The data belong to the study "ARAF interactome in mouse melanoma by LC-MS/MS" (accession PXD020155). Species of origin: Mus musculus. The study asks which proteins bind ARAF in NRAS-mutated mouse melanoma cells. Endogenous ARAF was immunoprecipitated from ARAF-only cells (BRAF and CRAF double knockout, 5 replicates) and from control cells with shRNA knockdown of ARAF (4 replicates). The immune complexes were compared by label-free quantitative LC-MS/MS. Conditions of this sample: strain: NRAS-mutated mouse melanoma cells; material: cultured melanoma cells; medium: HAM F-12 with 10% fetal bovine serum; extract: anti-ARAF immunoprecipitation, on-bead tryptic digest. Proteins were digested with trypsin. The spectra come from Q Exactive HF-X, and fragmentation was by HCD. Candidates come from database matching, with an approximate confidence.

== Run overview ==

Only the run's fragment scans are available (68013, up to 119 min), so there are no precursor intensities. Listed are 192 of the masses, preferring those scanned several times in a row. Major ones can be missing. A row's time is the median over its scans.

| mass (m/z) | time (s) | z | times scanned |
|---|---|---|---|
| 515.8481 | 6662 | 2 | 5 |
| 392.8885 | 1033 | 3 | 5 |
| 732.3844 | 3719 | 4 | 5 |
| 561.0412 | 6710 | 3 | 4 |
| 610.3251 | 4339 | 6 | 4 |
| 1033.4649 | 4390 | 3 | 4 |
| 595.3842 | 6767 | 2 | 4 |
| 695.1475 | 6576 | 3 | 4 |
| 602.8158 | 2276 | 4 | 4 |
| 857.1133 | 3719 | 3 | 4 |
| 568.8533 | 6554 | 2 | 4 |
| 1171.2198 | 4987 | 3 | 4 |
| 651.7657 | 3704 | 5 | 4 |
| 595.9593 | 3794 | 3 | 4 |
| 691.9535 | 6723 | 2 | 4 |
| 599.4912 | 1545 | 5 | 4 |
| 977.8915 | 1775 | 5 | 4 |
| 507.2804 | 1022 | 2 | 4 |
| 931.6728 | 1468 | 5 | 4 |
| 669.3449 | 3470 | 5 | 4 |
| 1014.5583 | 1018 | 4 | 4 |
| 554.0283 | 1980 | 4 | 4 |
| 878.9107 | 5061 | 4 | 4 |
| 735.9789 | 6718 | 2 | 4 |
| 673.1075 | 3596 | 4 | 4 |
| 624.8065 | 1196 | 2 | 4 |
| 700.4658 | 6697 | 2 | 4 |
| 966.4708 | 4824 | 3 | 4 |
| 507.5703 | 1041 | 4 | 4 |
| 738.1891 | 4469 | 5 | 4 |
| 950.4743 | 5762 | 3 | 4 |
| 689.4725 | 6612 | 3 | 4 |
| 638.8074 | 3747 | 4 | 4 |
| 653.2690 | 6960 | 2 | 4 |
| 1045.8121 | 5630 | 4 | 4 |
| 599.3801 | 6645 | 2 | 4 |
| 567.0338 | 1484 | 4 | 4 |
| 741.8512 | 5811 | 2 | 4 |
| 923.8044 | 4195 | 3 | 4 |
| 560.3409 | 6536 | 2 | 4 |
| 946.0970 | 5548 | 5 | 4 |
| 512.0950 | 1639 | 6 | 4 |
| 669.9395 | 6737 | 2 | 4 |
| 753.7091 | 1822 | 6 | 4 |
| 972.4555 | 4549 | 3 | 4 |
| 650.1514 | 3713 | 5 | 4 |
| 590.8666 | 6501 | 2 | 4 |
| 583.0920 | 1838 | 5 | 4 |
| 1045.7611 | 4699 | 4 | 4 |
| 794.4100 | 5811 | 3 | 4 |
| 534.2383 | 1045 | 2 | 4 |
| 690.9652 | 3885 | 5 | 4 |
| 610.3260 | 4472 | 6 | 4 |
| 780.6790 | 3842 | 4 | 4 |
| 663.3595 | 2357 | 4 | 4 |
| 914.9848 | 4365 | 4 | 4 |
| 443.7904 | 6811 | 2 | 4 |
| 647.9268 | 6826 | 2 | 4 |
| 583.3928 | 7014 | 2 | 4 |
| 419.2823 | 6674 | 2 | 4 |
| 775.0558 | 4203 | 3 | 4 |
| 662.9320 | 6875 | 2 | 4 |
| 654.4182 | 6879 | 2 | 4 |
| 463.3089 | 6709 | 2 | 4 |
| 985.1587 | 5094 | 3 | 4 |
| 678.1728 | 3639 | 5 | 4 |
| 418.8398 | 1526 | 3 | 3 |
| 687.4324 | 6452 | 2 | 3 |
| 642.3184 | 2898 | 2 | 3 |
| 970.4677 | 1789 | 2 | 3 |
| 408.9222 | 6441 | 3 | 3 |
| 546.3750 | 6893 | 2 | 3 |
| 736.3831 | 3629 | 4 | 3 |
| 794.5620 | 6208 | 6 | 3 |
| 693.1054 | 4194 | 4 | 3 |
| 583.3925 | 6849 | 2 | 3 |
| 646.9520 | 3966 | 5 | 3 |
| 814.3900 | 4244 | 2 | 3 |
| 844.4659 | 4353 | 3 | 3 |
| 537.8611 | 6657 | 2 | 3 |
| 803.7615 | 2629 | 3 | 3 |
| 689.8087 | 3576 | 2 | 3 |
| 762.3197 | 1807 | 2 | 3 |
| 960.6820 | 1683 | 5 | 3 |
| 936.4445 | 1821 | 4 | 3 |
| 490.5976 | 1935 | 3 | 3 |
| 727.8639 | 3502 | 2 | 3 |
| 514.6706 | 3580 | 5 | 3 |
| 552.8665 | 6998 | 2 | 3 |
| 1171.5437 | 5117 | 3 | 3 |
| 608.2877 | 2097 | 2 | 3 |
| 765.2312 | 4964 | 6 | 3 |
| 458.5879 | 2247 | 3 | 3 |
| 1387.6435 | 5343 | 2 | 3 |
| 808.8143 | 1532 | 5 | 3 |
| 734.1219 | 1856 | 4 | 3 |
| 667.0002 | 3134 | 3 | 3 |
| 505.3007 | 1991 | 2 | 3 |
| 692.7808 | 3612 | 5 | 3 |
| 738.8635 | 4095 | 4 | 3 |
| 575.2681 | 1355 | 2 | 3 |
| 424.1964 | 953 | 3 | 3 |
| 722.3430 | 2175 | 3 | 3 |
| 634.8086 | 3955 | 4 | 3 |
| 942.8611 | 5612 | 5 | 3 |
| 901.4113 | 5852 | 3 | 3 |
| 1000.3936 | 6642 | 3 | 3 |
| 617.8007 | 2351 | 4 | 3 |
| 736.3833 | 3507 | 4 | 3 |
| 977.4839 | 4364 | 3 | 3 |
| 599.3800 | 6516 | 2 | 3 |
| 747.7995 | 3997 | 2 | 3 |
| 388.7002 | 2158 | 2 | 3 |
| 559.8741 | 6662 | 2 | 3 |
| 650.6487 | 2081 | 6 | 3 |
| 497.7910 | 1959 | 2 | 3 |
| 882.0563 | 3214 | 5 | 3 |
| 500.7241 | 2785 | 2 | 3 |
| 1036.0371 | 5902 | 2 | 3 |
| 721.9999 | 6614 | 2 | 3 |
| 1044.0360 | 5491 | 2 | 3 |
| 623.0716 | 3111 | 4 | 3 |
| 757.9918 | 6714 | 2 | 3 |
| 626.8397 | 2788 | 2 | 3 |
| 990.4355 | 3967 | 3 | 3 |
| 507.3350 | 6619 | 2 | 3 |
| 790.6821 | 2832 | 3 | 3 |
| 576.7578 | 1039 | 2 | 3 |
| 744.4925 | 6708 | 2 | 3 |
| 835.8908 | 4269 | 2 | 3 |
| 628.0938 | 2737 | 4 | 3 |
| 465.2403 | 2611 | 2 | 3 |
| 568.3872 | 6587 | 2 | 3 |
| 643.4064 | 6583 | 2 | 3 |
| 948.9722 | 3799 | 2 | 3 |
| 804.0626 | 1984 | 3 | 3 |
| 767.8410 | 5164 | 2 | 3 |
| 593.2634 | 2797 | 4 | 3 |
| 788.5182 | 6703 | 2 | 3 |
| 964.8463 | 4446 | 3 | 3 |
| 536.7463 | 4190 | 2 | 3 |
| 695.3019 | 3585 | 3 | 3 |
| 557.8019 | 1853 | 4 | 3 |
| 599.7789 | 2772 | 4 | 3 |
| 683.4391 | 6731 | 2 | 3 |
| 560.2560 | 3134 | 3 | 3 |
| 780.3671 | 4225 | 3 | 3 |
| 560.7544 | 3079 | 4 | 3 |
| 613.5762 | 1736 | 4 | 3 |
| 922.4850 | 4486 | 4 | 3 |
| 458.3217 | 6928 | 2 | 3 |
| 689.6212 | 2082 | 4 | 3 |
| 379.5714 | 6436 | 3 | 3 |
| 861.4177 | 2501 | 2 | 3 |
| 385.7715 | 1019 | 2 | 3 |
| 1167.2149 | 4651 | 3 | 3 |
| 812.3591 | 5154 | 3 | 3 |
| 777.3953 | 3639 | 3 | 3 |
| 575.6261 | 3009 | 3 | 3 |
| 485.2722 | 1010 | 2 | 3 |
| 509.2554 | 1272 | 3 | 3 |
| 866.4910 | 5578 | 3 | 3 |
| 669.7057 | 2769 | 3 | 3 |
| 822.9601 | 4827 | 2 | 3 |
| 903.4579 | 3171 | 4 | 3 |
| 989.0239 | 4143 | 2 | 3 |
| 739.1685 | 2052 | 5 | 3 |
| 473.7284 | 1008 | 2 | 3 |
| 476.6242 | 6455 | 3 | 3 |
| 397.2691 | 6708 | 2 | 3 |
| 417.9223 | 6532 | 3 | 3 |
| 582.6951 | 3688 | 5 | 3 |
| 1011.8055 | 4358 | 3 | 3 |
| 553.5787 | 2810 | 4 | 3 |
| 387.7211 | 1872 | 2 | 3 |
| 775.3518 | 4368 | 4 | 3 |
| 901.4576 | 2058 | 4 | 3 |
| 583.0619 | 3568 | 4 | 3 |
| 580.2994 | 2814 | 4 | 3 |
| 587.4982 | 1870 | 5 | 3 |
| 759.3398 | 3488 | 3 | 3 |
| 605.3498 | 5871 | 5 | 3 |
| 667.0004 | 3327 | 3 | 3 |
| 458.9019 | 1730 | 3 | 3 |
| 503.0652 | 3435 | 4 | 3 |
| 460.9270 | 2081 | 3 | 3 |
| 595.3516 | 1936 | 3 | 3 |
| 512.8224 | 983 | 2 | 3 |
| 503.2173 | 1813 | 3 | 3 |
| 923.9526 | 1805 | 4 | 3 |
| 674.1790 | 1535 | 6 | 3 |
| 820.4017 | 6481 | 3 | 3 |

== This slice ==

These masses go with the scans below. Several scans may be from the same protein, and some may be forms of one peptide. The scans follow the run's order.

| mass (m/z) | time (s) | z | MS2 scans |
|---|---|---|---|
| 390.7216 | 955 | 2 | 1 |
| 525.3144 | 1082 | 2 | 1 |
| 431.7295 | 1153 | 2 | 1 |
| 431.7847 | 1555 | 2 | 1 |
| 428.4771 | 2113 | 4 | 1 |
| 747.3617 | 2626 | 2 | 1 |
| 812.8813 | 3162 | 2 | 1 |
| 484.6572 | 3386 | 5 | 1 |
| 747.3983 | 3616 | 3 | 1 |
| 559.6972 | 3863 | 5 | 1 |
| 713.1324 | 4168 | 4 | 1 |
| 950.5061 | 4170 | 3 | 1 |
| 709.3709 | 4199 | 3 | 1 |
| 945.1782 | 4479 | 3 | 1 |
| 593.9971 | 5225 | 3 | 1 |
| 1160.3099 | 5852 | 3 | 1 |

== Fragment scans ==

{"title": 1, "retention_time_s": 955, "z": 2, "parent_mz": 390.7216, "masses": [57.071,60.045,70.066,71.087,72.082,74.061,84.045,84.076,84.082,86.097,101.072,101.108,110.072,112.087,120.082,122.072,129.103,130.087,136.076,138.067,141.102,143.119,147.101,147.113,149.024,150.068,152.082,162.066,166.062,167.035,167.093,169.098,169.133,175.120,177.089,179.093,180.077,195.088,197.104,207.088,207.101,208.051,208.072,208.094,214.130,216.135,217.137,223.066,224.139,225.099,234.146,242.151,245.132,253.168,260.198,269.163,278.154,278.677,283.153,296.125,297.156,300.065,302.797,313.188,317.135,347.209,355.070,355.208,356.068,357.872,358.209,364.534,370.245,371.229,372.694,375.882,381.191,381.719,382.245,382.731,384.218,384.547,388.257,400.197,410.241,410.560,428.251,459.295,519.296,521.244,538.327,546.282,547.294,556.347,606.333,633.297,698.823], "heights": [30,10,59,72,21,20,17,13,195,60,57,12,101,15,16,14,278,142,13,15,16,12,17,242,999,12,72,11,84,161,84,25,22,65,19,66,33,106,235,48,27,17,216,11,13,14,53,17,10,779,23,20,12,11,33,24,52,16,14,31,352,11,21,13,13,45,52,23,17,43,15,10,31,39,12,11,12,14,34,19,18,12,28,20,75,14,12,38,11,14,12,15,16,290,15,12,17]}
Putative peptide: SHPAQLK
Match confidence: 0.98
Competing matches: none found
Source protein: E3 ubiquitin-protein ligase MYCBP2 (Mycbp2, Q7TPH6)
Assigned peaks:
147.113: y1
260.198: y2
388.257: y3
459.295: y4
556.347: y5
278.677: y5++
347.209: y6++
225.099: b2
521.244: b5
129.103: y1-H2O
130.087: y1-NH3
370.245: y3-H2O
371.229: y3-NH3
207.088: b2-H2O
60.045: a1
197.104: a2
381.719: precursor-H2O++
297.156: internal-PAQ
313.188: internal-AQL
410.241: internal-PAQL
70.066: imm. P
84.045: imm. Q-NH3
84.082: imm. K-NH3
86.097: imm. L/I
101.072: imm. Q
101.108: imm. K
110.072: imm. H

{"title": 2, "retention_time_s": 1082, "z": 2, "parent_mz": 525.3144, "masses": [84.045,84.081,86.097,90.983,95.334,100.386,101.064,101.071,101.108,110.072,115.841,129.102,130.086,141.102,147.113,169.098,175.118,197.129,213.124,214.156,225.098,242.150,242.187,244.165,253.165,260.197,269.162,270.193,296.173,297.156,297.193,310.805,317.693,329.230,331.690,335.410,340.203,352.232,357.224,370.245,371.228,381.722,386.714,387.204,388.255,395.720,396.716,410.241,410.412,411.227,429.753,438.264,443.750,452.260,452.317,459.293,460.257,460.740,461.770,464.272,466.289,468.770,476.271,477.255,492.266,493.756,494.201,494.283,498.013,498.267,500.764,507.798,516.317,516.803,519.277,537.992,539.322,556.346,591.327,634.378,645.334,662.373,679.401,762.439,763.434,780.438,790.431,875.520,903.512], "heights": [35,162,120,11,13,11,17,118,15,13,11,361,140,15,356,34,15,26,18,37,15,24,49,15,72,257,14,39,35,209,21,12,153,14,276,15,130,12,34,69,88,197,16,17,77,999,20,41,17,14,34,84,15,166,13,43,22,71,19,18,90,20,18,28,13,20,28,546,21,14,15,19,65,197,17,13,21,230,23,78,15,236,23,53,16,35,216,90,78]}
Against scan 1, this peptide measures about 269.19 Da heavier. Recurring here: that scan's y1, y2, y3, y4 and y5. Shifted by that mass: scan 1's b2 to 494.283 (b4 here), b5 to 790.431 (b7 here).
Putative peptide: LRSHPAQLK
Match confidence: 0.99
Competing matches: none found
Source protein: E3 ubiquitin-protein ligase MYCBP2 (Mycbp2, Q7TPH6)
Assigned peaks:
147.113: y1
260.197: y2
388.255: y3
459.293: y4
556.346: y5
780.438: y7
468.770: y8++
270.193: b2
357.224: b3
494.283: b4
296.173: b5++
662.373: b6
331.690: b6++
790.431: b7
395.720: b7++
903.512: b8
452.260: b8++
129.102: y1-H2O
130.086: y1-NH3
242.187: y2-H2O
370.245: y3-H2O
371.228: y3-NH3
539.322: y5-NH3
460.257: y8-NH3++
253.165: b2-NH3
476.271: b4-H2O
477.255: b4-NH3
386.714: b7-H2O++
387.204: b7-NH3++
443.750: b8-NH3++
329.230: a3
466.289: a4
634.378: a6
762.439: a7
875.520: a8
516.803: precursor-NH3++
141.102: internal-PA-CO
169.098: internal-PA
214.156: internal-QL-CO
225.098: internal-SH
242.150: internal-QL
297.156: internal-PAQ
410.241: internal-PAQL
84.045: imm. Q-NH3
84.081: imm. K-NH3
86.097: imm. L/I
101.071: imm. Q
101.108: imm. K
110.072: imm. H

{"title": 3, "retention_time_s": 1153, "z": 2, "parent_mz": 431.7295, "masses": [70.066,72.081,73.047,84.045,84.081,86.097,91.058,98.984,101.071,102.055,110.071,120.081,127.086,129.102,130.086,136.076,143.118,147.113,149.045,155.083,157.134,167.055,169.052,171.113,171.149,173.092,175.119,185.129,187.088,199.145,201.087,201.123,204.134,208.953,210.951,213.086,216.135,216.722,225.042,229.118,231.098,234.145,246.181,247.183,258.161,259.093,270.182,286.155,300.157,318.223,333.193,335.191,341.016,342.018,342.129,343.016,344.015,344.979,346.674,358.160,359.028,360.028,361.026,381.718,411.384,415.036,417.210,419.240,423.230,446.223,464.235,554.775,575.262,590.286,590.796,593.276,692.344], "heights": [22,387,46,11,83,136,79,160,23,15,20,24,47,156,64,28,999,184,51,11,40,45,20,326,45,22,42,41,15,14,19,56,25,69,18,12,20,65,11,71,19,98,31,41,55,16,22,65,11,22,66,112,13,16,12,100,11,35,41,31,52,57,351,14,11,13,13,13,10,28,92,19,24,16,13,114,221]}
Putative peptide: AVVEETSK
Match confidence: 0.99
Competing matches: none found
Source protein: E3 ubiquitin-protein ligase MYCBP2 (Mycbp2, Q7TPH6)
Assigned peaks:
147.113: y1
234.145: y2
335.191: y3
464.235: y4
593.276: y5
692.344: y6
346.674: y6++
171.113: b2
270.182: b3
129.102: y1-H2O
130.086: y1-NH3
216.135: y2-H2O
446.223: y4-H2O
575.262: y5-H2O
143.118: a2
171.149: internal-VV-CO
199.145: internal-VV
201.123: internal-VE-CO
213.086: internal-ET-H2O
229.118: internal-VE
231.098: internal-ET
259.093: internal-EE
358.160: internal-VEE
72.081: imm. V
84.045: imm. E-H2O
84.081: imm. K-NH3
102.055: imm. E

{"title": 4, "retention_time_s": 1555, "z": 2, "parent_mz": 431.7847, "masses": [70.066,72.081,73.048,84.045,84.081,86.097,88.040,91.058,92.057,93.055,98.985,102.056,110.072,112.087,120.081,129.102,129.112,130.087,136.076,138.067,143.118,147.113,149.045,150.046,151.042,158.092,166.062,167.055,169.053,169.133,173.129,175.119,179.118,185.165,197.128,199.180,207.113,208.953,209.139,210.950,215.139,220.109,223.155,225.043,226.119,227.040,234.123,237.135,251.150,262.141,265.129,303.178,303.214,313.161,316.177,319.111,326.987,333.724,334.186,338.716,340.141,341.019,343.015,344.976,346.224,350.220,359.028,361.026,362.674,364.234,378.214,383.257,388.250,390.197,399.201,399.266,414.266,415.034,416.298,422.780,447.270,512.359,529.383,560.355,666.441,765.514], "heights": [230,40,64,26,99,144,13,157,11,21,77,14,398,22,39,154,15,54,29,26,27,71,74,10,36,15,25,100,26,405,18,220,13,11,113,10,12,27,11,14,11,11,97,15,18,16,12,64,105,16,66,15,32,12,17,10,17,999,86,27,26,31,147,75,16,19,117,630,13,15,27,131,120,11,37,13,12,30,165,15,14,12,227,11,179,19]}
Putative peptide: PVHILKR
Match confidence: 0.99
Competing matches: none found
Source protein: E3 ubiquitin-protein ligase MYCBP2 (Mycbp2, Q7TPH6)
Assigned peaks:
175.119: y1
303.214: y2
416.298: y3
529.383: y4
666.441: y5
333.724: y5++
765.514: y6
383.257: y6++
197.128: b2
334.186: b3
447.270: b4
560.355: b5
158.092: y1-NH3
512.359: y4-NH3
179.118: b2-H2O
316.177: b3-H2O
169.133: a2
422.780: precursor-H2O++
209.139: internal-VH-CO
223.155: internal-HI-CO
237.135: internal-VH
251.150: internal-HI
350.220: internal-VHI
364.234: internal-HIL
70.066: imm. P
72.081: imm. V
84.081: imm. K-NH3
86.097: imm. L/I
110.072: imm. H
112.087: imm. R-NH3
129.112: imm. R

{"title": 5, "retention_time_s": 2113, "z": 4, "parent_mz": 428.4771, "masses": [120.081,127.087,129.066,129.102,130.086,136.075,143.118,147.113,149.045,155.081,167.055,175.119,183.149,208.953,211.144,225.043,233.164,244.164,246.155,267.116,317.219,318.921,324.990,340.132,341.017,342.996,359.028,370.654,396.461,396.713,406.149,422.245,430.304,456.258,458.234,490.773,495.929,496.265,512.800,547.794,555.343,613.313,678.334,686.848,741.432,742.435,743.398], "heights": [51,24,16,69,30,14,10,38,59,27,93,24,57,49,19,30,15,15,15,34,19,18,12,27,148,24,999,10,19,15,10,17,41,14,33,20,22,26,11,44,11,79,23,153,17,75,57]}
Putative peptide: AGPIFMNHREQALAR
Match confidence: 0.99
Competing matches: none found
Source protein: E3 ubiquitin-protein ligase MYCBP2 (Mycbp2, Q7TPH6)
Assigned peaks:
175.119: y1
246.155: y2
422.245: y7++
490.773: y8++
547.794: y9++
613.313: y10++
686.848: y11++
458.234: y11+++
743.398: y12++
495.929: y12+++
396.461: y13++++
129.066: b2
678.334: y11-NH3++
120.081: imm. F
396.713: y13++++ isotope
496.265: y12+++ isotope

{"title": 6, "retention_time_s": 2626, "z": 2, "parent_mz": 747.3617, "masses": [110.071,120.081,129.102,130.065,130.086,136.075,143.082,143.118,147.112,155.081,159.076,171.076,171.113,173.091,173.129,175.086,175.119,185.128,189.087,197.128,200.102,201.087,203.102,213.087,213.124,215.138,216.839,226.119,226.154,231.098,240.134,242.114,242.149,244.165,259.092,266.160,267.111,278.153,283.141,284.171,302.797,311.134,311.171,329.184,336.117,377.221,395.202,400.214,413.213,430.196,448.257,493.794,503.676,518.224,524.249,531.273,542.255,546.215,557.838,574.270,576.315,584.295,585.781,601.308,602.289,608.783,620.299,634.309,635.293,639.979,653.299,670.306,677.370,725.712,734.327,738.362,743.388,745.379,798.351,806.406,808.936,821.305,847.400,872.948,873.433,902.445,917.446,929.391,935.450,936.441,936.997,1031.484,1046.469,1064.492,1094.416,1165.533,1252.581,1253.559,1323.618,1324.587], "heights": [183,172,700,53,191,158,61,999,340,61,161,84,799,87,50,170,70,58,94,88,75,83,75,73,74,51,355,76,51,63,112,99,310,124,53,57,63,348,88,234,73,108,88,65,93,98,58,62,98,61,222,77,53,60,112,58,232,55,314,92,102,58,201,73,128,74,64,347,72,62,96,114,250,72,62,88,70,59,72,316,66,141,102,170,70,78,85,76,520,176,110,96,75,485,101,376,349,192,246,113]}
Putative peptide: GIASTEEETQAVMK
Match confidence: 0.99
Competing matches: none found
Source protein: E3 ubiquitin-protein ligase MYCBP2 (Mycbp2, Q7TPH6)
Assigned peaks:
147.112: y1
278.153: y2
377.221: y3
448.257: y4
576.315: y5
677.370: y6
806.406: y7
935.450: y8
1064.492: y9
1165.533: y10
1252.581: y11
1323.618: y12
171.113: b2
242.149: b3
329.184: b4
1046.469: b10
129.102: y1-H2O
130.086: y1-NH3
917.446: y8-H2O
574.270: y10-H2O++
653.299: y12-H2O++
311.171: b4-H2O
670.306: b7-H2O
143.118: a2
738.362: precursor-H2O++
159.076: internal-AS
171.076: internal-ST-H2O
185.128: internal-IA
189.087: internal-ST
200.102: internal-QA
203.102: internal-TE-CO
213.087: internal-TE-H2O
231.098: internal-TE
259.092: internal-EE
430.196: internal-ETQA

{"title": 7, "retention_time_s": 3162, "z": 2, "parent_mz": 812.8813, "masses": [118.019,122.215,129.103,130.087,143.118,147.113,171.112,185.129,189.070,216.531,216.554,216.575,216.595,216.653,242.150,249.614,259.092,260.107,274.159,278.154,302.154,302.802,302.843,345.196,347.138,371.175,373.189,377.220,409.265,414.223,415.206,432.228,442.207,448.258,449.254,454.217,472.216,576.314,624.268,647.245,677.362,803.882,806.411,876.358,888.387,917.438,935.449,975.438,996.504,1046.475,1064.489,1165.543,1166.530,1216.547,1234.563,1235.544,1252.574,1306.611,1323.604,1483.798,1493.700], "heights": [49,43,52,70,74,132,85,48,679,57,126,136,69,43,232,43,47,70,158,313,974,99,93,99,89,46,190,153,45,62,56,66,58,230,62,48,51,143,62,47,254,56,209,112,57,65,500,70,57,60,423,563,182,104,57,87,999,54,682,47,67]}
Relative to scan 6, the neutral mass is about 131.04 Da heavier. Recurring here: that scan's y5, y6, y7, y8, y9, y10, y11 and y12. Shifted by that mass: scan 6's b2 to 302.154 (b3 here), b3 to 373.189 (b4 here).
Putative peptide: MGIASTEEETQAVMK
Match confidence: 0.99
Competing matches: none found
Source protein: E3 ubiquitin-protein ligase MYCBP2 (Mycbp2, Q7TPH6)
Assigned peaks:
147.113: y1
278.154: y2
377.220: y3
448.258: y4
576.314: y5
677.362: y6
806.411: y7
935.449: y8
1064.489: y9
1165.543: y10
1252.574: y11
1323.604: y12
1493.700: y14
189.070: b2
302.154: b3
373.189: b4
129.103: y1-H2O
130.087: y1-NH3
917.438: y8-H2O
1046.475: y9-H2O
1234.563: y11-H2O
1235.544: y11-NH3
442.207: b5-H2O
274.159: a3
345.196: a4
803.882: precursor-H2O++
143.118: internal-GI-CO
171.112: internal-GI
185.129: internal-IA
242.150: internal-GIA
259.092: internal-EE

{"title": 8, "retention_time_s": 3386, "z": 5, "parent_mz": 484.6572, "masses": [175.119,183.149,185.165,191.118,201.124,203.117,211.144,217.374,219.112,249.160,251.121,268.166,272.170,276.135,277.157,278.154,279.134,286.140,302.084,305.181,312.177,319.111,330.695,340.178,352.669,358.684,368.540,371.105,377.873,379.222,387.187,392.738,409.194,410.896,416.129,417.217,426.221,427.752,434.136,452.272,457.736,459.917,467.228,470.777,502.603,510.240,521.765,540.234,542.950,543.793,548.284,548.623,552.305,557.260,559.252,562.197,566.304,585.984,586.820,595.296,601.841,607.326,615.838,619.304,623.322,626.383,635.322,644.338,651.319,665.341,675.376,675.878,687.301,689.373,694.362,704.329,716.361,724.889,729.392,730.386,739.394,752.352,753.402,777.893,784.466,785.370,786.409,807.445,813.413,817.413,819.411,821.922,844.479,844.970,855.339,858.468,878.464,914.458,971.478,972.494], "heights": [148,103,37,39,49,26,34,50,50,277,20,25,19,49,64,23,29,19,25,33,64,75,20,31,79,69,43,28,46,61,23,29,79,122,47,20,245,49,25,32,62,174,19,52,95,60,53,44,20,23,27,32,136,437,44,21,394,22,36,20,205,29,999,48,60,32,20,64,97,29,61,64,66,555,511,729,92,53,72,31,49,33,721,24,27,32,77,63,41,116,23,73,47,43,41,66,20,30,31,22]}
Putative peptide: HRLEDGRGPLVFAGPIFMNHR
Match confidence: 0.99
Competing matches: none found
Source protein: E3 ubiquitin-protein ligase MYCBP2 (Mycbp2, Q7TPH6)
Assigned peaks:
175.119: y1
312.177: y2
426.221: y3
557.260: y4
279.134: y4++
704.329: y5
352.669: y5++
817.413: y6
914.458: y7
457.736: y7++
971.478: y8
521.765: y9++
595.296: y10++
651.319: b5
340.178: b9+++
566.304: b10++
377.873: b10+++
615.838: b11++
410.896: b11+++
689.373: b12++
459.917: b12+++
724.889: b13++
753.402: b14++
502.603: b14+++
858.468: b16++
409.194: y3-NH3
540.234: y4-NH3
687.301: y5-NH3
607.326: b11-NH3++
623.322: a5
183.149: internal-PL-CO
191.118: internal-FA-CO
211.144: internal-PL
219.112: internal-FA
268.166: internal-GPL
276.135: internal-FAG

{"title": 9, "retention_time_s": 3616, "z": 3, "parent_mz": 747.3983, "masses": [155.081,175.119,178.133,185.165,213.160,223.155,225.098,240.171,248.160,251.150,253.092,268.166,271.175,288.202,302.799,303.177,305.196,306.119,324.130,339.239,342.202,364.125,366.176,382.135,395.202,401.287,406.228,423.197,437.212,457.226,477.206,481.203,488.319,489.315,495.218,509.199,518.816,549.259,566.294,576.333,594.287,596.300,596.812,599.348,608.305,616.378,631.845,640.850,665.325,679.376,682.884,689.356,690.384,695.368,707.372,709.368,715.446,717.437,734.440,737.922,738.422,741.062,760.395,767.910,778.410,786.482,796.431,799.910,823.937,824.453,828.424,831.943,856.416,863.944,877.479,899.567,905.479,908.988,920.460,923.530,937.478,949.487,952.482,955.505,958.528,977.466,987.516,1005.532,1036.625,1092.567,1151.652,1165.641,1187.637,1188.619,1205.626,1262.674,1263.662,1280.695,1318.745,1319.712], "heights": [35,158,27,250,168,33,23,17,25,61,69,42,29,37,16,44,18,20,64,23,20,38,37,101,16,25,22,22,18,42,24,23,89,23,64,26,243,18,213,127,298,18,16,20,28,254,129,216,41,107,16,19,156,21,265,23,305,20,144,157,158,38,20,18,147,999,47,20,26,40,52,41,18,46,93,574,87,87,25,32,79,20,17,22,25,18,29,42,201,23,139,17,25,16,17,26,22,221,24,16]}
Putative peptide: GPLVFAGPIFM[Oxidation]NHREQALAR
Match confidence: 0.90
Competing matches: none found
Source protein: E3 ubiquitin-protein ligase MYCBP2 (Mycbp2, Q7TPH6)
Assigned peaks:
175.119: y1
799.910: y13++
828.424: y14++
863.944: y15++
937.478: y16++
155.081: b2
268.166: b3
767.910: y13-CH4SO++
796.431: y14-CH4SO++
831.943: y15-CH4SO++
905.479: y16-CH4SO++
240.171: a3

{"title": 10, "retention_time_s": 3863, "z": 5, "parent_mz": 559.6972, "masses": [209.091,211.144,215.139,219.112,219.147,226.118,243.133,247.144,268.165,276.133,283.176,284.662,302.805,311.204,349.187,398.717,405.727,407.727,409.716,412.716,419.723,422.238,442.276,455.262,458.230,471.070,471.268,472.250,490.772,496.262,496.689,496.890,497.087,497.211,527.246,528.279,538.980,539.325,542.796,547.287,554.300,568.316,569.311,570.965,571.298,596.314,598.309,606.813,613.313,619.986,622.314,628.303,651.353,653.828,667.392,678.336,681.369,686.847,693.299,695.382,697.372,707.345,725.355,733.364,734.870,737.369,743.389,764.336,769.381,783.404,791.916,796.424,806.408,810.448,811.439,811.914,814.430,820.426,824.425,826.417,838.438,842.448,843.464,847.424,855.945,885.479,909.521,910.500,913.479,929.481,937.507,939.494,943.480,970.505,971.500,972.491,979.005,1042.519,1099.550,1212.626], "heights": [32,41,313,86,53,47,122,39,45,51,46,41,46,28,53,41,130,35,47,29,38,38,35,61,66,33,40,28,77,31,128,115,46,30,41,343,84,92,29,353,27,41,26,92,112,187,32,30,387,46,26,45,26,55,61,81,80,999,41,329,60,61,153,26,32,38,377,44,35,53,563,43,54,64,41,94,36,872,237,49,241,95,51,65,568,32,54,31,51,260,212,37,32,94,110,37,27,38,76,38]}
Relative to scan 5, this peptide measures about 1083.57 Da heavier. Shared peaks include scan 5's y7++, y8++, y10++, y11++, y11+++ and y12++. Moved by the same mass: scan 5's b2 to 1212.626 (b12 here).
Putative peptide: LEDGRGPLVFAGPIFMNHREQALAR
Match confidence: 0.99
Competing matches: none found
Source protein: E3 ubiquitin-protein ligase MYCBP2 (Mycbp2, Q7TPH6)
Assigned peaks:
422.238: y7++
490.772: y8++
613.313: y10++
686.847: y11++
458.230: y11+++
743.389: y12++
791.916: y13++
528.279: y13+++
820.426: y14++
547.287: y14+++
855.945: y15++
570.965: y15+++
929.481: y16++
619.986: y16+++
979.005: y17++
243.133: b2
628.303: b6
725.355: b7
838.438: b8
419.723: b8++
937.507: b9
542.796: b10++
1212.626: b12
678.336: y11-NH3++
734.870: y12-NH3++
783.404: y13-NH3++
811.914: y14-NH3++
847.424: y15-NH3++
970.505: y17-NH3++
707.345: b7-H2O
598.309: b12-NH3++
215.139: a2
810.448: a8
211.144: internal-PL
219.112: internal-FA
219.147: internal-VF-CO
226.118: internal-AGP
247.144: internal-VF
268.165: internal-GPL
276.133: internal-FAG
571.298: y15+++ isotope

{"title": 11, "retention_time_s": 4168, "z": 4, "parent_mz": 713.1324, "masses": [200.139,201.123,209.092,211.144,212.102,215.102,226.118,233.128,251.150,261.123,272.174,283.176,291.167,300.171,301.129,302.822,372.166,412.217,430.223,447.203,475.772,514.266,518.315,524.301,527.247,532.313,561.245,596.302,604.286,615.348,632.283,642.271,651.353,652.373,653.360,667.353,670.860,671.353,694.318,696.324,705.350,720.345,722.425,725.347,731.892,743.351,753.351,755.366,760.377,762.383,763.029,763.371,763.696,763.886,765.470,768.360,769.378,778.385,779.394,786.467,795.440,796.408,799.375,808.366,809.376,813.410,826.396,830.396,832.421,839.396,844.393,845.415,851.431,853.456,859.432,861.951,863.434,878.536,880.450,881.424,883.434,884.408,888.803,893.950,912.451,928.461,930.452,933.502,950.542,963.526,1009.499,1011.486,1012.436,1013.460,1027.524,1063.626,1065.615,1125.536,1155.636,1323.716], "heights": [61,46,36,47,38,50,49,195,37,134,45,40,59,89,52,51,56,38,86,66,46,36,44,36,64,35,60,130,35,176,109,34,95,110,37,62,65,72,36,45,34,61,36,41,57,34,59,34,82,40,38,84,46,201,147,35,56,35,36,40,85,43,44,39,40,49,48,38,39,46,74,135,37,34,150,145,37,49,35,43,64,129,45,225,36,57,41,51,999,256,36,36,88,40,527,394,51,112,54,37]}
Putative peptide: GQLGRPILDIPYWNAKPAPM[Oxidation]PNIGSK
Match confidence: 0.99
Competing matches: none found
Source protein: E3 ubiquitin-protein ligase MYCBP2 (Mycbp2, Q7TPH6)
Assigned peaks:
291.167: y3
615.348: y6
762.383: y7
859.432: y8
430.223: y8++
1027.524: y10
514.266: y10++
1155.636: y11
670.860: y13++
763.886: y14++
845.415: y15++
893.950: y16++
596.302: y16+++
888.803: y24+++
722.425: b7
950.542: b9
475.772: b9++
1063.626: b10
532.313: b10++
1323.716: b12
795.440: y8-CH4SO
912.451: y9-H2O
963.526: y10-CH4SO
1009.499: y10-H2O
731.892: y14-CH4SO++
755.366: y14-NH3++
861.951: y16-CH4SO++
933.502: b9-NH3
653.360: b12-H2O++
200.139: internal-AK
211.144: internal-PI
212.102: internal-PN
233.128: internal-PY-CO
261.123: internal-PY
301.129: internal-WN
372.166: internal-WNA
447.203: internal-PYW
561.245: internal-PYWN
632.283: internal-PYWNA
760.377: internal-PYWNAK

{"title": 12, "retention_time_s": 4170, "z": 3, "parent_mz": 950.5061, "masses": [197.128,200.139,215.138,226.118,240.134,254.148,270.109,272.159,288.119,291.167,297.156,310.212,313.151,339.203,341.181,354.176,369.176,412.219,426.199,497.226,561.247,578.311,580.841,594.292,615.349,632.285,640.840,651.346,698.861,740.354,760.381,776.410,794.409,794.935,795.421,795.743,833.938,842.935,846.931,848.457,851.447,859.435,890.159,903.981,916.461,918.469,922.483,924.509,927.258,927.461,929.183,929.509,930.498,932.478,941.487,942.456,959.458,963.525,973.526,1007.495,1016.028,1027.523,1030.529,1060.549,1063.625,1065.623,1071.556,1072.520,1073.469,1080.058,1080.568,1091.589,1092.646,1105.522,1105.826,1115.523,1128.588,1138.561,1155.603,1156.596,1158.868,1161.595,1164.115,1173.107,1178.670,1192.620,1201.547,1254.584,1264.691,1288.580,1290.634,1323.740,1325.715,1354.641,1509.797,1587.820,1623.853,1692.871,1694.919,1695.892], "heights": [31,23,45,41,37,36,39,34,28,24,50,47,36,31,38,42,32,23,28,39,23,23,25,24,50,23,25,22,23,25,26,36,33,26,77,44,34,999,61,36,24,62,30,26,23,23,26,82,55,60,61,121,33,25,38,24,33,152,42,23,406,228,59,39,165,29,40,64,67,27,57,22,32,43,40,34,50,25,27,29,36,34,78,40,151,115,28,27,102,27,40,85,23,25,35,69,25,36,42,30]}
Same neutral mass as scan 11, at another charge and at about the same time. Shared peaks include that scan's b10, b12, y3, y6, y8 and y10.
Putative peptide: GQLGRPILDIPYWNAKPAPM[Oxidation]PNIGSK
Match confidence: 0.90
Competing matches: none found
Source protein: E3 ubiquitin-protein ligase MYCBP2 (Mycbp2, Q7TPH6)
Assigned peaks:
291.167: y3
615.349: y6
859.435: y8
1027.523: y10
1155.603: y11
578.311: y11++
1063.625: b10
580.841: b11++
1323.740: b12
1509.797: b13
1623.853: b14
1694.919: b15
963.525: y10-CH4SO
941.487: y17-H2O++
1156.596: y11 isotope

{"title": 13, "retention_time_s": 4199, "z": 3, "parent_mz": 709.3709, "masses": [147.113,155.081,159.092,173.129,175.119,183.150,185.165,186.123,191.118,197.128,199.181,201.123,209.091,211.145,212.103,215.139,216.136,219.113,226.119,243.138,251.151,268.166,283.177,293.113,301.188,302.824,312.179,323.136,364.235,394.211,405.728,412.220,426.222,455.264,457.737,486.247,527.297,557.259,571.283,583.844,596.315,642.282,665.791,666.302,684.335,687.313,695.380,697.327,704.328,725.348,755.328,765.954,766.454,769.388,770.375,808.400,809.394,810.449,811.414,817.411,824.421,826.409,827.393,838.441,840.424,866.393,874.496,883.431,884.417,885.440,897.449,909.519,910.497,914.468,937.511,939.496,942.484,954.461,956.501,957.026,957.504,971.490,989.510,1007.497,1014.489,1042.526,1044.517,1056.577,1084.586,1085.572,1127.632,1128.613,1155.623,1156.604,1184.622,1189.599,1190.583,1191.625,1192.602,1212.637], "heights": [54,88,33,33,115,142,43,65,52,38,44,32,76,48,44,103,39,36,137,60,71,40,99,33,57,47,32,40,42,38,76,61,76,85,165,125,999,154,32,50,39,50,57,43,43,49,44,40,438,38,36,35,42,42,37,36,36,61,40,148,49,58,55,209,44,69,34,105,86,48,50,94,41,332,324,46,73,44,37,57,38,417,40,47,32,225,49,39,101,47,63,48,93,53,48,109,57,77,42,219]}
Against scan 8, this peptide measures about 293.16 Da lighter. The peaks in common include scan 8's y2, y3, y4, y5, y6, y7, y7++ and y8.
Putative peptide: LEDGRGPLVFAGPIFMNHR
Match confidence: 0.99
Competing matches: none found
Source protein: E3 ubiquitin-protein ligase MYCBP2 (Mycbp2, Q7TPH6)
Assigned peaks:
175.119: y1
312.179: y2
426.222: y3
557.259: y4
704.328: y5
817.411: y6
914.468: y7
457.737: y7++
971.490: y8
486.247: y8++
1042.526: y9
1189.599: y10
942.484: y17++
243.138: b2
571.283: b5
725.348: b7
838.441: b8
937.511: b9
1084.586: b10
1155.623: b11
1212.637: b12
687.313: y5-NH3
897.449: y7-NH3
954.461: y8-NH3
215.139: a2
810.449: a8
909.519: a9
155.081: internal-GP
183.150: internal-PL-CO
191.118: internal-FA-CO
211.145: internal-PL
219.113: internal-FA
226.119: internal-AGP
268.166: internal-GPL

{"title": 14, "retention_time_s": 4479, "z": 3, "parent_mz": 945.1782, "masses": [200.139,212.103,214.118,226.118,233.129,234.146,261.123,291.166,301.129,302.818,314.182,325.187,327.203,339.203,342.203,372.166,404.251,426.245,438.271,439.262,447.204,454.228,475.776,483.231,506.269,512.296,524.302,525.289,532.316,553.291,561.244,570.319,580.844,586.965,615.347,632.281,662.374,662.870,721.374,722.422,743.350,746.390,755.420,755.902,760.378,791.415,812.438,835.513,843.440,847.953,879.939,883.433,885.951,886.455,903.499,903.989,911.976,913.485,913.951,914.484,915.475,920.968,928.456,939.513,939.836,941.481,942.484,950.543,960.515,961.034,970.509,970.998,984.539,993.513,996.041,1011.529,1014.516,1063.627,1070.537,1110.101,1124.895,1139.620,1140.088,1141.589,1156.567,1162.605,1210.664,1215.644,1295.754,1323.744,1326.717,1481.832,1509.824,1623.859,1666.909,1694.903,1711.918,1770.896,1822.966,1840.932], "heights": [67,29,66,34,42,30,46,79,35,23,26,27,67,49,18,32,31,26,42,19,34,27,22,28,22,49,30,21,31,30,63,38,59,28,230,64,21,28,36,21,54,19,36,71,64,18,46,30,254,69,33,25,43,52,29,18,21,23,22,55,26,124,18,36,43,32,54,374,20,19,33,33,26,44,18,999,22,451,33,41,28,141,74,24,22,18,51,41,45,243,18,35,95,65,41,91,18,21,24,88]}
Against scan 12, the neutral mass is about 15.98 Da lighter. The peaks in common include that scan's b10, b11++, b12, b13, b14, b15, y3 and y6. Moved by the same mass, divided by the ion's charge: that scan's y8 to 843.440, y10 to 1011.529, y11 to 1139.620, y11++ to 570.319.
Putative peptide: GQLGRPILDIPYWNAKPAPMPNIGSK
Match confidence: 0.99
Competing matches: none found
Source protein: E3 ubiquitin-protein ligase MYCBP2 (Mycbp2, Q7TPH6)
Assigned peaks:
234.146: y2
291.166: y3
404.251: y4
615.347: y6
746.390: y7
843.440: y8
914.484: y9
1011.529: y10
506.269: y10++
1139.620: y11
570.319: y11++
1210.664: y12
755.902: y14++
1770.896: y16
885.951: y16++
942.484: y17++
512.296: b5
722.422: b7
835.513: b8
950.543: b9
475.776: b9++
1063.627: b10
532.316: b10++
580.844: b11++
1323.744: b12
662.374: b12++
1509.824: b13
755.420: b13++
1623.859: b14
812.438: b14++
1694.903: b15
847.953: b15++
1822.966: b16
960.515: b17++
996.041: b18++
1110.101: b20++
1215.644: b22++
993.513: y10-H2O
903.499: b16-NH3++
1295.754: a12
1481.832: a13
1666.909: a15
939.513: precursor-NH3+++
200.139: internal-AK
212.103: internal-PN
233.129: internal-PY-CO
261.123: internal-PY
301.129: internal-WN
314.182: internal-NAK
325.187: internal-PNI
342.203: internal-ILD
372.166: internal-WNA
447.204: internal-PYW
561.244: internal-PYWN
632.281: internal-PYWNA
760.378: internal-PYWNAK
662.870: b12++ isotope
886.455: y16++ isotope

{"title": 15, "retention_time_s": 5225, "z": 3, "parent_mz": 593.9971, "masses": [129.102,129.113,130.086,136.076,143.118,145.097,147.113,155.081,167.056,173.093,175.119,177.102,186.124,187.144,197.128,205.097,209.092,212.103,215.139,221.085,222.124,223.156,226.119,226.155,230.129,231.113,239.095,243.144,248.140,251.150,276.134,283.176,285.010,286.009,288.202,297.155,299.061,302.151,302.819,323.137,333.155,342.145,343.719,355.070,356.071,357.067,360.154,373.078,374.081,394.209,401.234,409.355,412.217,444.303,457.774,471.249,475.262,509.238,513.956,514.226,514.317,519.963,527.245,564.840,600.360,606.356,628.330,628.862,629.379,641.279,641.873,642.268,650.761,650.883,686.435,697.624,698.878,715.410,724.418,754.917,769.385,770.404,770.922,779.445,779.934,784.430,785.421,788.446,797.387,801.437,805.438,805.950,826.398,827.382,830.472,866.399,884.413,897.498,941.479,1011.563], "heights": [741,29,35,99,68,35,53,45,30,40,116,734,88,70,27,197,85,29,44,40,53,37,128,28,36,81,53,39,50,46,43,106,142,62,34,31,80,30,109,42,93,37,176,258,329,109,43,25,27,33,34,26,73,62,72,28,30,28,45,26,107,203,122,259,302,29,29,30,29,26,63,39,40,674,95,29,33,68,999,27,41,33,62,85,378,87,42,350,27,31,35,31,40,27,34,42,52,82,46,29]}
Putative peptide: GFQFTATLLDLERLR
Match confidence: 0.99
Competing matches: none found
Source protein: E3 ubiquitin-protein ligase MYCBP2 (Mycbp2, Q7TPH6)
Assigned peaks:
175.119: y1
288.202: y2
444.303: y3
686.435: y5
343.719: y5++
401.234: y6++
457.774: y7++
514.317: y8++
564.840: y9++
600.360: y10++
650.883: y11++
724.418: y12++
788.446: y13++
205.097: b2
333.155: b3
784.430: y6-NH3
641.873: y11-H2O++
715.410: y12-H2O++
779.445: y13-H2O++
779.934: y13-NH3++
177.102: a2
145.097: internal-TA-CO
155.081: internal-TA-H2O
173.093: internal-TA
187.144: internal-TL-CO
197.128: internal-TL-H2O
215.139: internal-TL
248.140: internal-FQ-CO
276.134: internal-FQ
129.113: imm. R

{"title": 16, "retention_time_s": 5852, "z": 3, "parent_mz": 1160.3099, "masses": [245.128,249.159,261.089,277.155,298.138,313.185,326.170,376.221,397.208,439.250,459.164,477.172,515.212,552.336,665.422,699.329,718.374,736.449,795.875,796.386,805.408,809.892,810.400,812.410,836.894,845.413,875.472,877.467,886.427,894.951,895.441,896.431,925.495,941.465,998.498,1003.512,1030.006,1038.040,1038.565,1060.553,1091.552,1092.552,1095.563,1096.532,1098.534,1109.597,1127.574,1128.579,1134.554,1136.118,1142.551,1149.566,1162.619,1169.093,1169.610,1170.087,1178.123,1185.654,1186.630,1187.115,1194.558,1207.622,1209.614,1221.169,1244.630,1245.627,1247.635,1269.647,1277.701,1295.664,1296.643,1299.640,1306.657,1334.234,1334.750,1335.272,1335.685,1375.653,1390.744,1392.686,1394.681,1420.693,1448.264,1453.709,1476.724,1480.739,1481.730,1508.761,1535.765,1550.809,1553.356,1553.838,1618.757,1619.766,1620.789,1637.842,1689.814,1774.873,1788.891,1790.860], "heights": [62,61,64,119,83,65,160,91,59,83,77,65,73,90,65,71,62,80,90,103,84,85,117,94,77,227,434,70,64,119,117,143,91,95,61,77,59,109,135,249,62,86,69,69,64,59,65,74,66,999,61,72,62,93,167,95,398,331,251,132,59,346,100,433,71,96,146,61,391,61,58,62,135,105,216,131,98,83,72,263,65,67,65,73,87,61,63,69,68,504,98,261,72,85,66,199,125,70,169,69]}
Putative peptide: EMIPLDLLLAVPVPGVNIEEHLQLRQEEKR
Match confidence: 0.90
Competing matches: none found
Source protein: E3 ubiquitin-protein ligase MYCBP2 (Mycbp2, Q7TPH6)
Assigned peaks:
1038.040: y17++
1136.118: y19++
1221.169: y21++
1277.701: y22++
1334.234: y23++
1553.356: y27++
261.089: b2
699.329: b6
812.410: b7
925.495: b8
1038.565: b9
1109.597: b10
1127.574: y19-NH3++
439.250: internal-IPLD
552.336: internal-PLDLL

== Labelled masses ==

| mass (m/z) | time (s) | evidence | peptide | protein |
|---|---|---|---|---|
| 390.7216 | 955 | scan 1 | SHPAQLK | Mycbp2 |
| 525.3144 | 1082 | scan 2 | LRSHPAQLK | Mycbp2 |
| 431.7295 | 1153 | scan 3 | AVVEETSK | Mycbp2 |
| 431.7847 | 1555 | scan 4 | PVHILKR | Mycbp2 |
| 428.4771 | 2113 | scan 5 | AGPIFMNHREQALAR | Mycbp2 |
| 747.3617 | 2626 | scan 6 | GIASTEEETQAVMK | Mycbp2 |
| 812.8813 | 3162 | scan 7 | MGIASTEEETQAVMK | Mycbp2 |
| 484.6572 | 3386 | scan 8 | HRLEDGRGPLVFAGPIFMNHR | Mycbp2 |
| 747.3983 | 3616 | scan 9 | GPLVFAGPIFM[Oxidation]NHREQALAR | Mycbp2 |
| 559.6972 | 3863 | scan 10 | LEDGRGPLVFAGPIFMNHREQALAR | Mycbp2 |
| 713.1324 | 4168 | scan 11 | GQLGRPILDIPYWNAKPAPM[Oxidation]PNIGSK | Mycbp2 |
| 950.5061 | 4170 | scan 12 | GQLGRPILDIPYWNAKPAPM[Oxidation]PNIGSK | Mycbp2 |
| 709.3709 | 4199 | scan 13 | LEDGRGPLVFAGPIFMNHR | Mycbp2 |
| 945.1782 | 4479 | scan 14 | GQLGRPILDIPYWNAKPAPMPNIGSK | Mycbp2 |
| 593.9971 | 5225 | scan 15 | GFQFTATLLDLERLR | Mycbp2 |
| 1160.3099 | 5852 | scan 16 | EMIPLDLLLAVPVPGVNIEEHLQLRQEEKR | Mycbp2 |

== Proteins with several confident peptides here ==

- Scans 1, 2, 3, 4, 5, 6, 7, 8, 9, 10, 11, 12, 13, 14, 15 and 16: 14 peptides of E3 ubiquitin-protein ligase MYCBP2 (Mycbp2, Q7TPH6). These scans cover residues 834-863, 870-905, 1021-1046, 1210-1224, 1403-1409, 1446-1460 and 1486-1493 of its 4749 residues.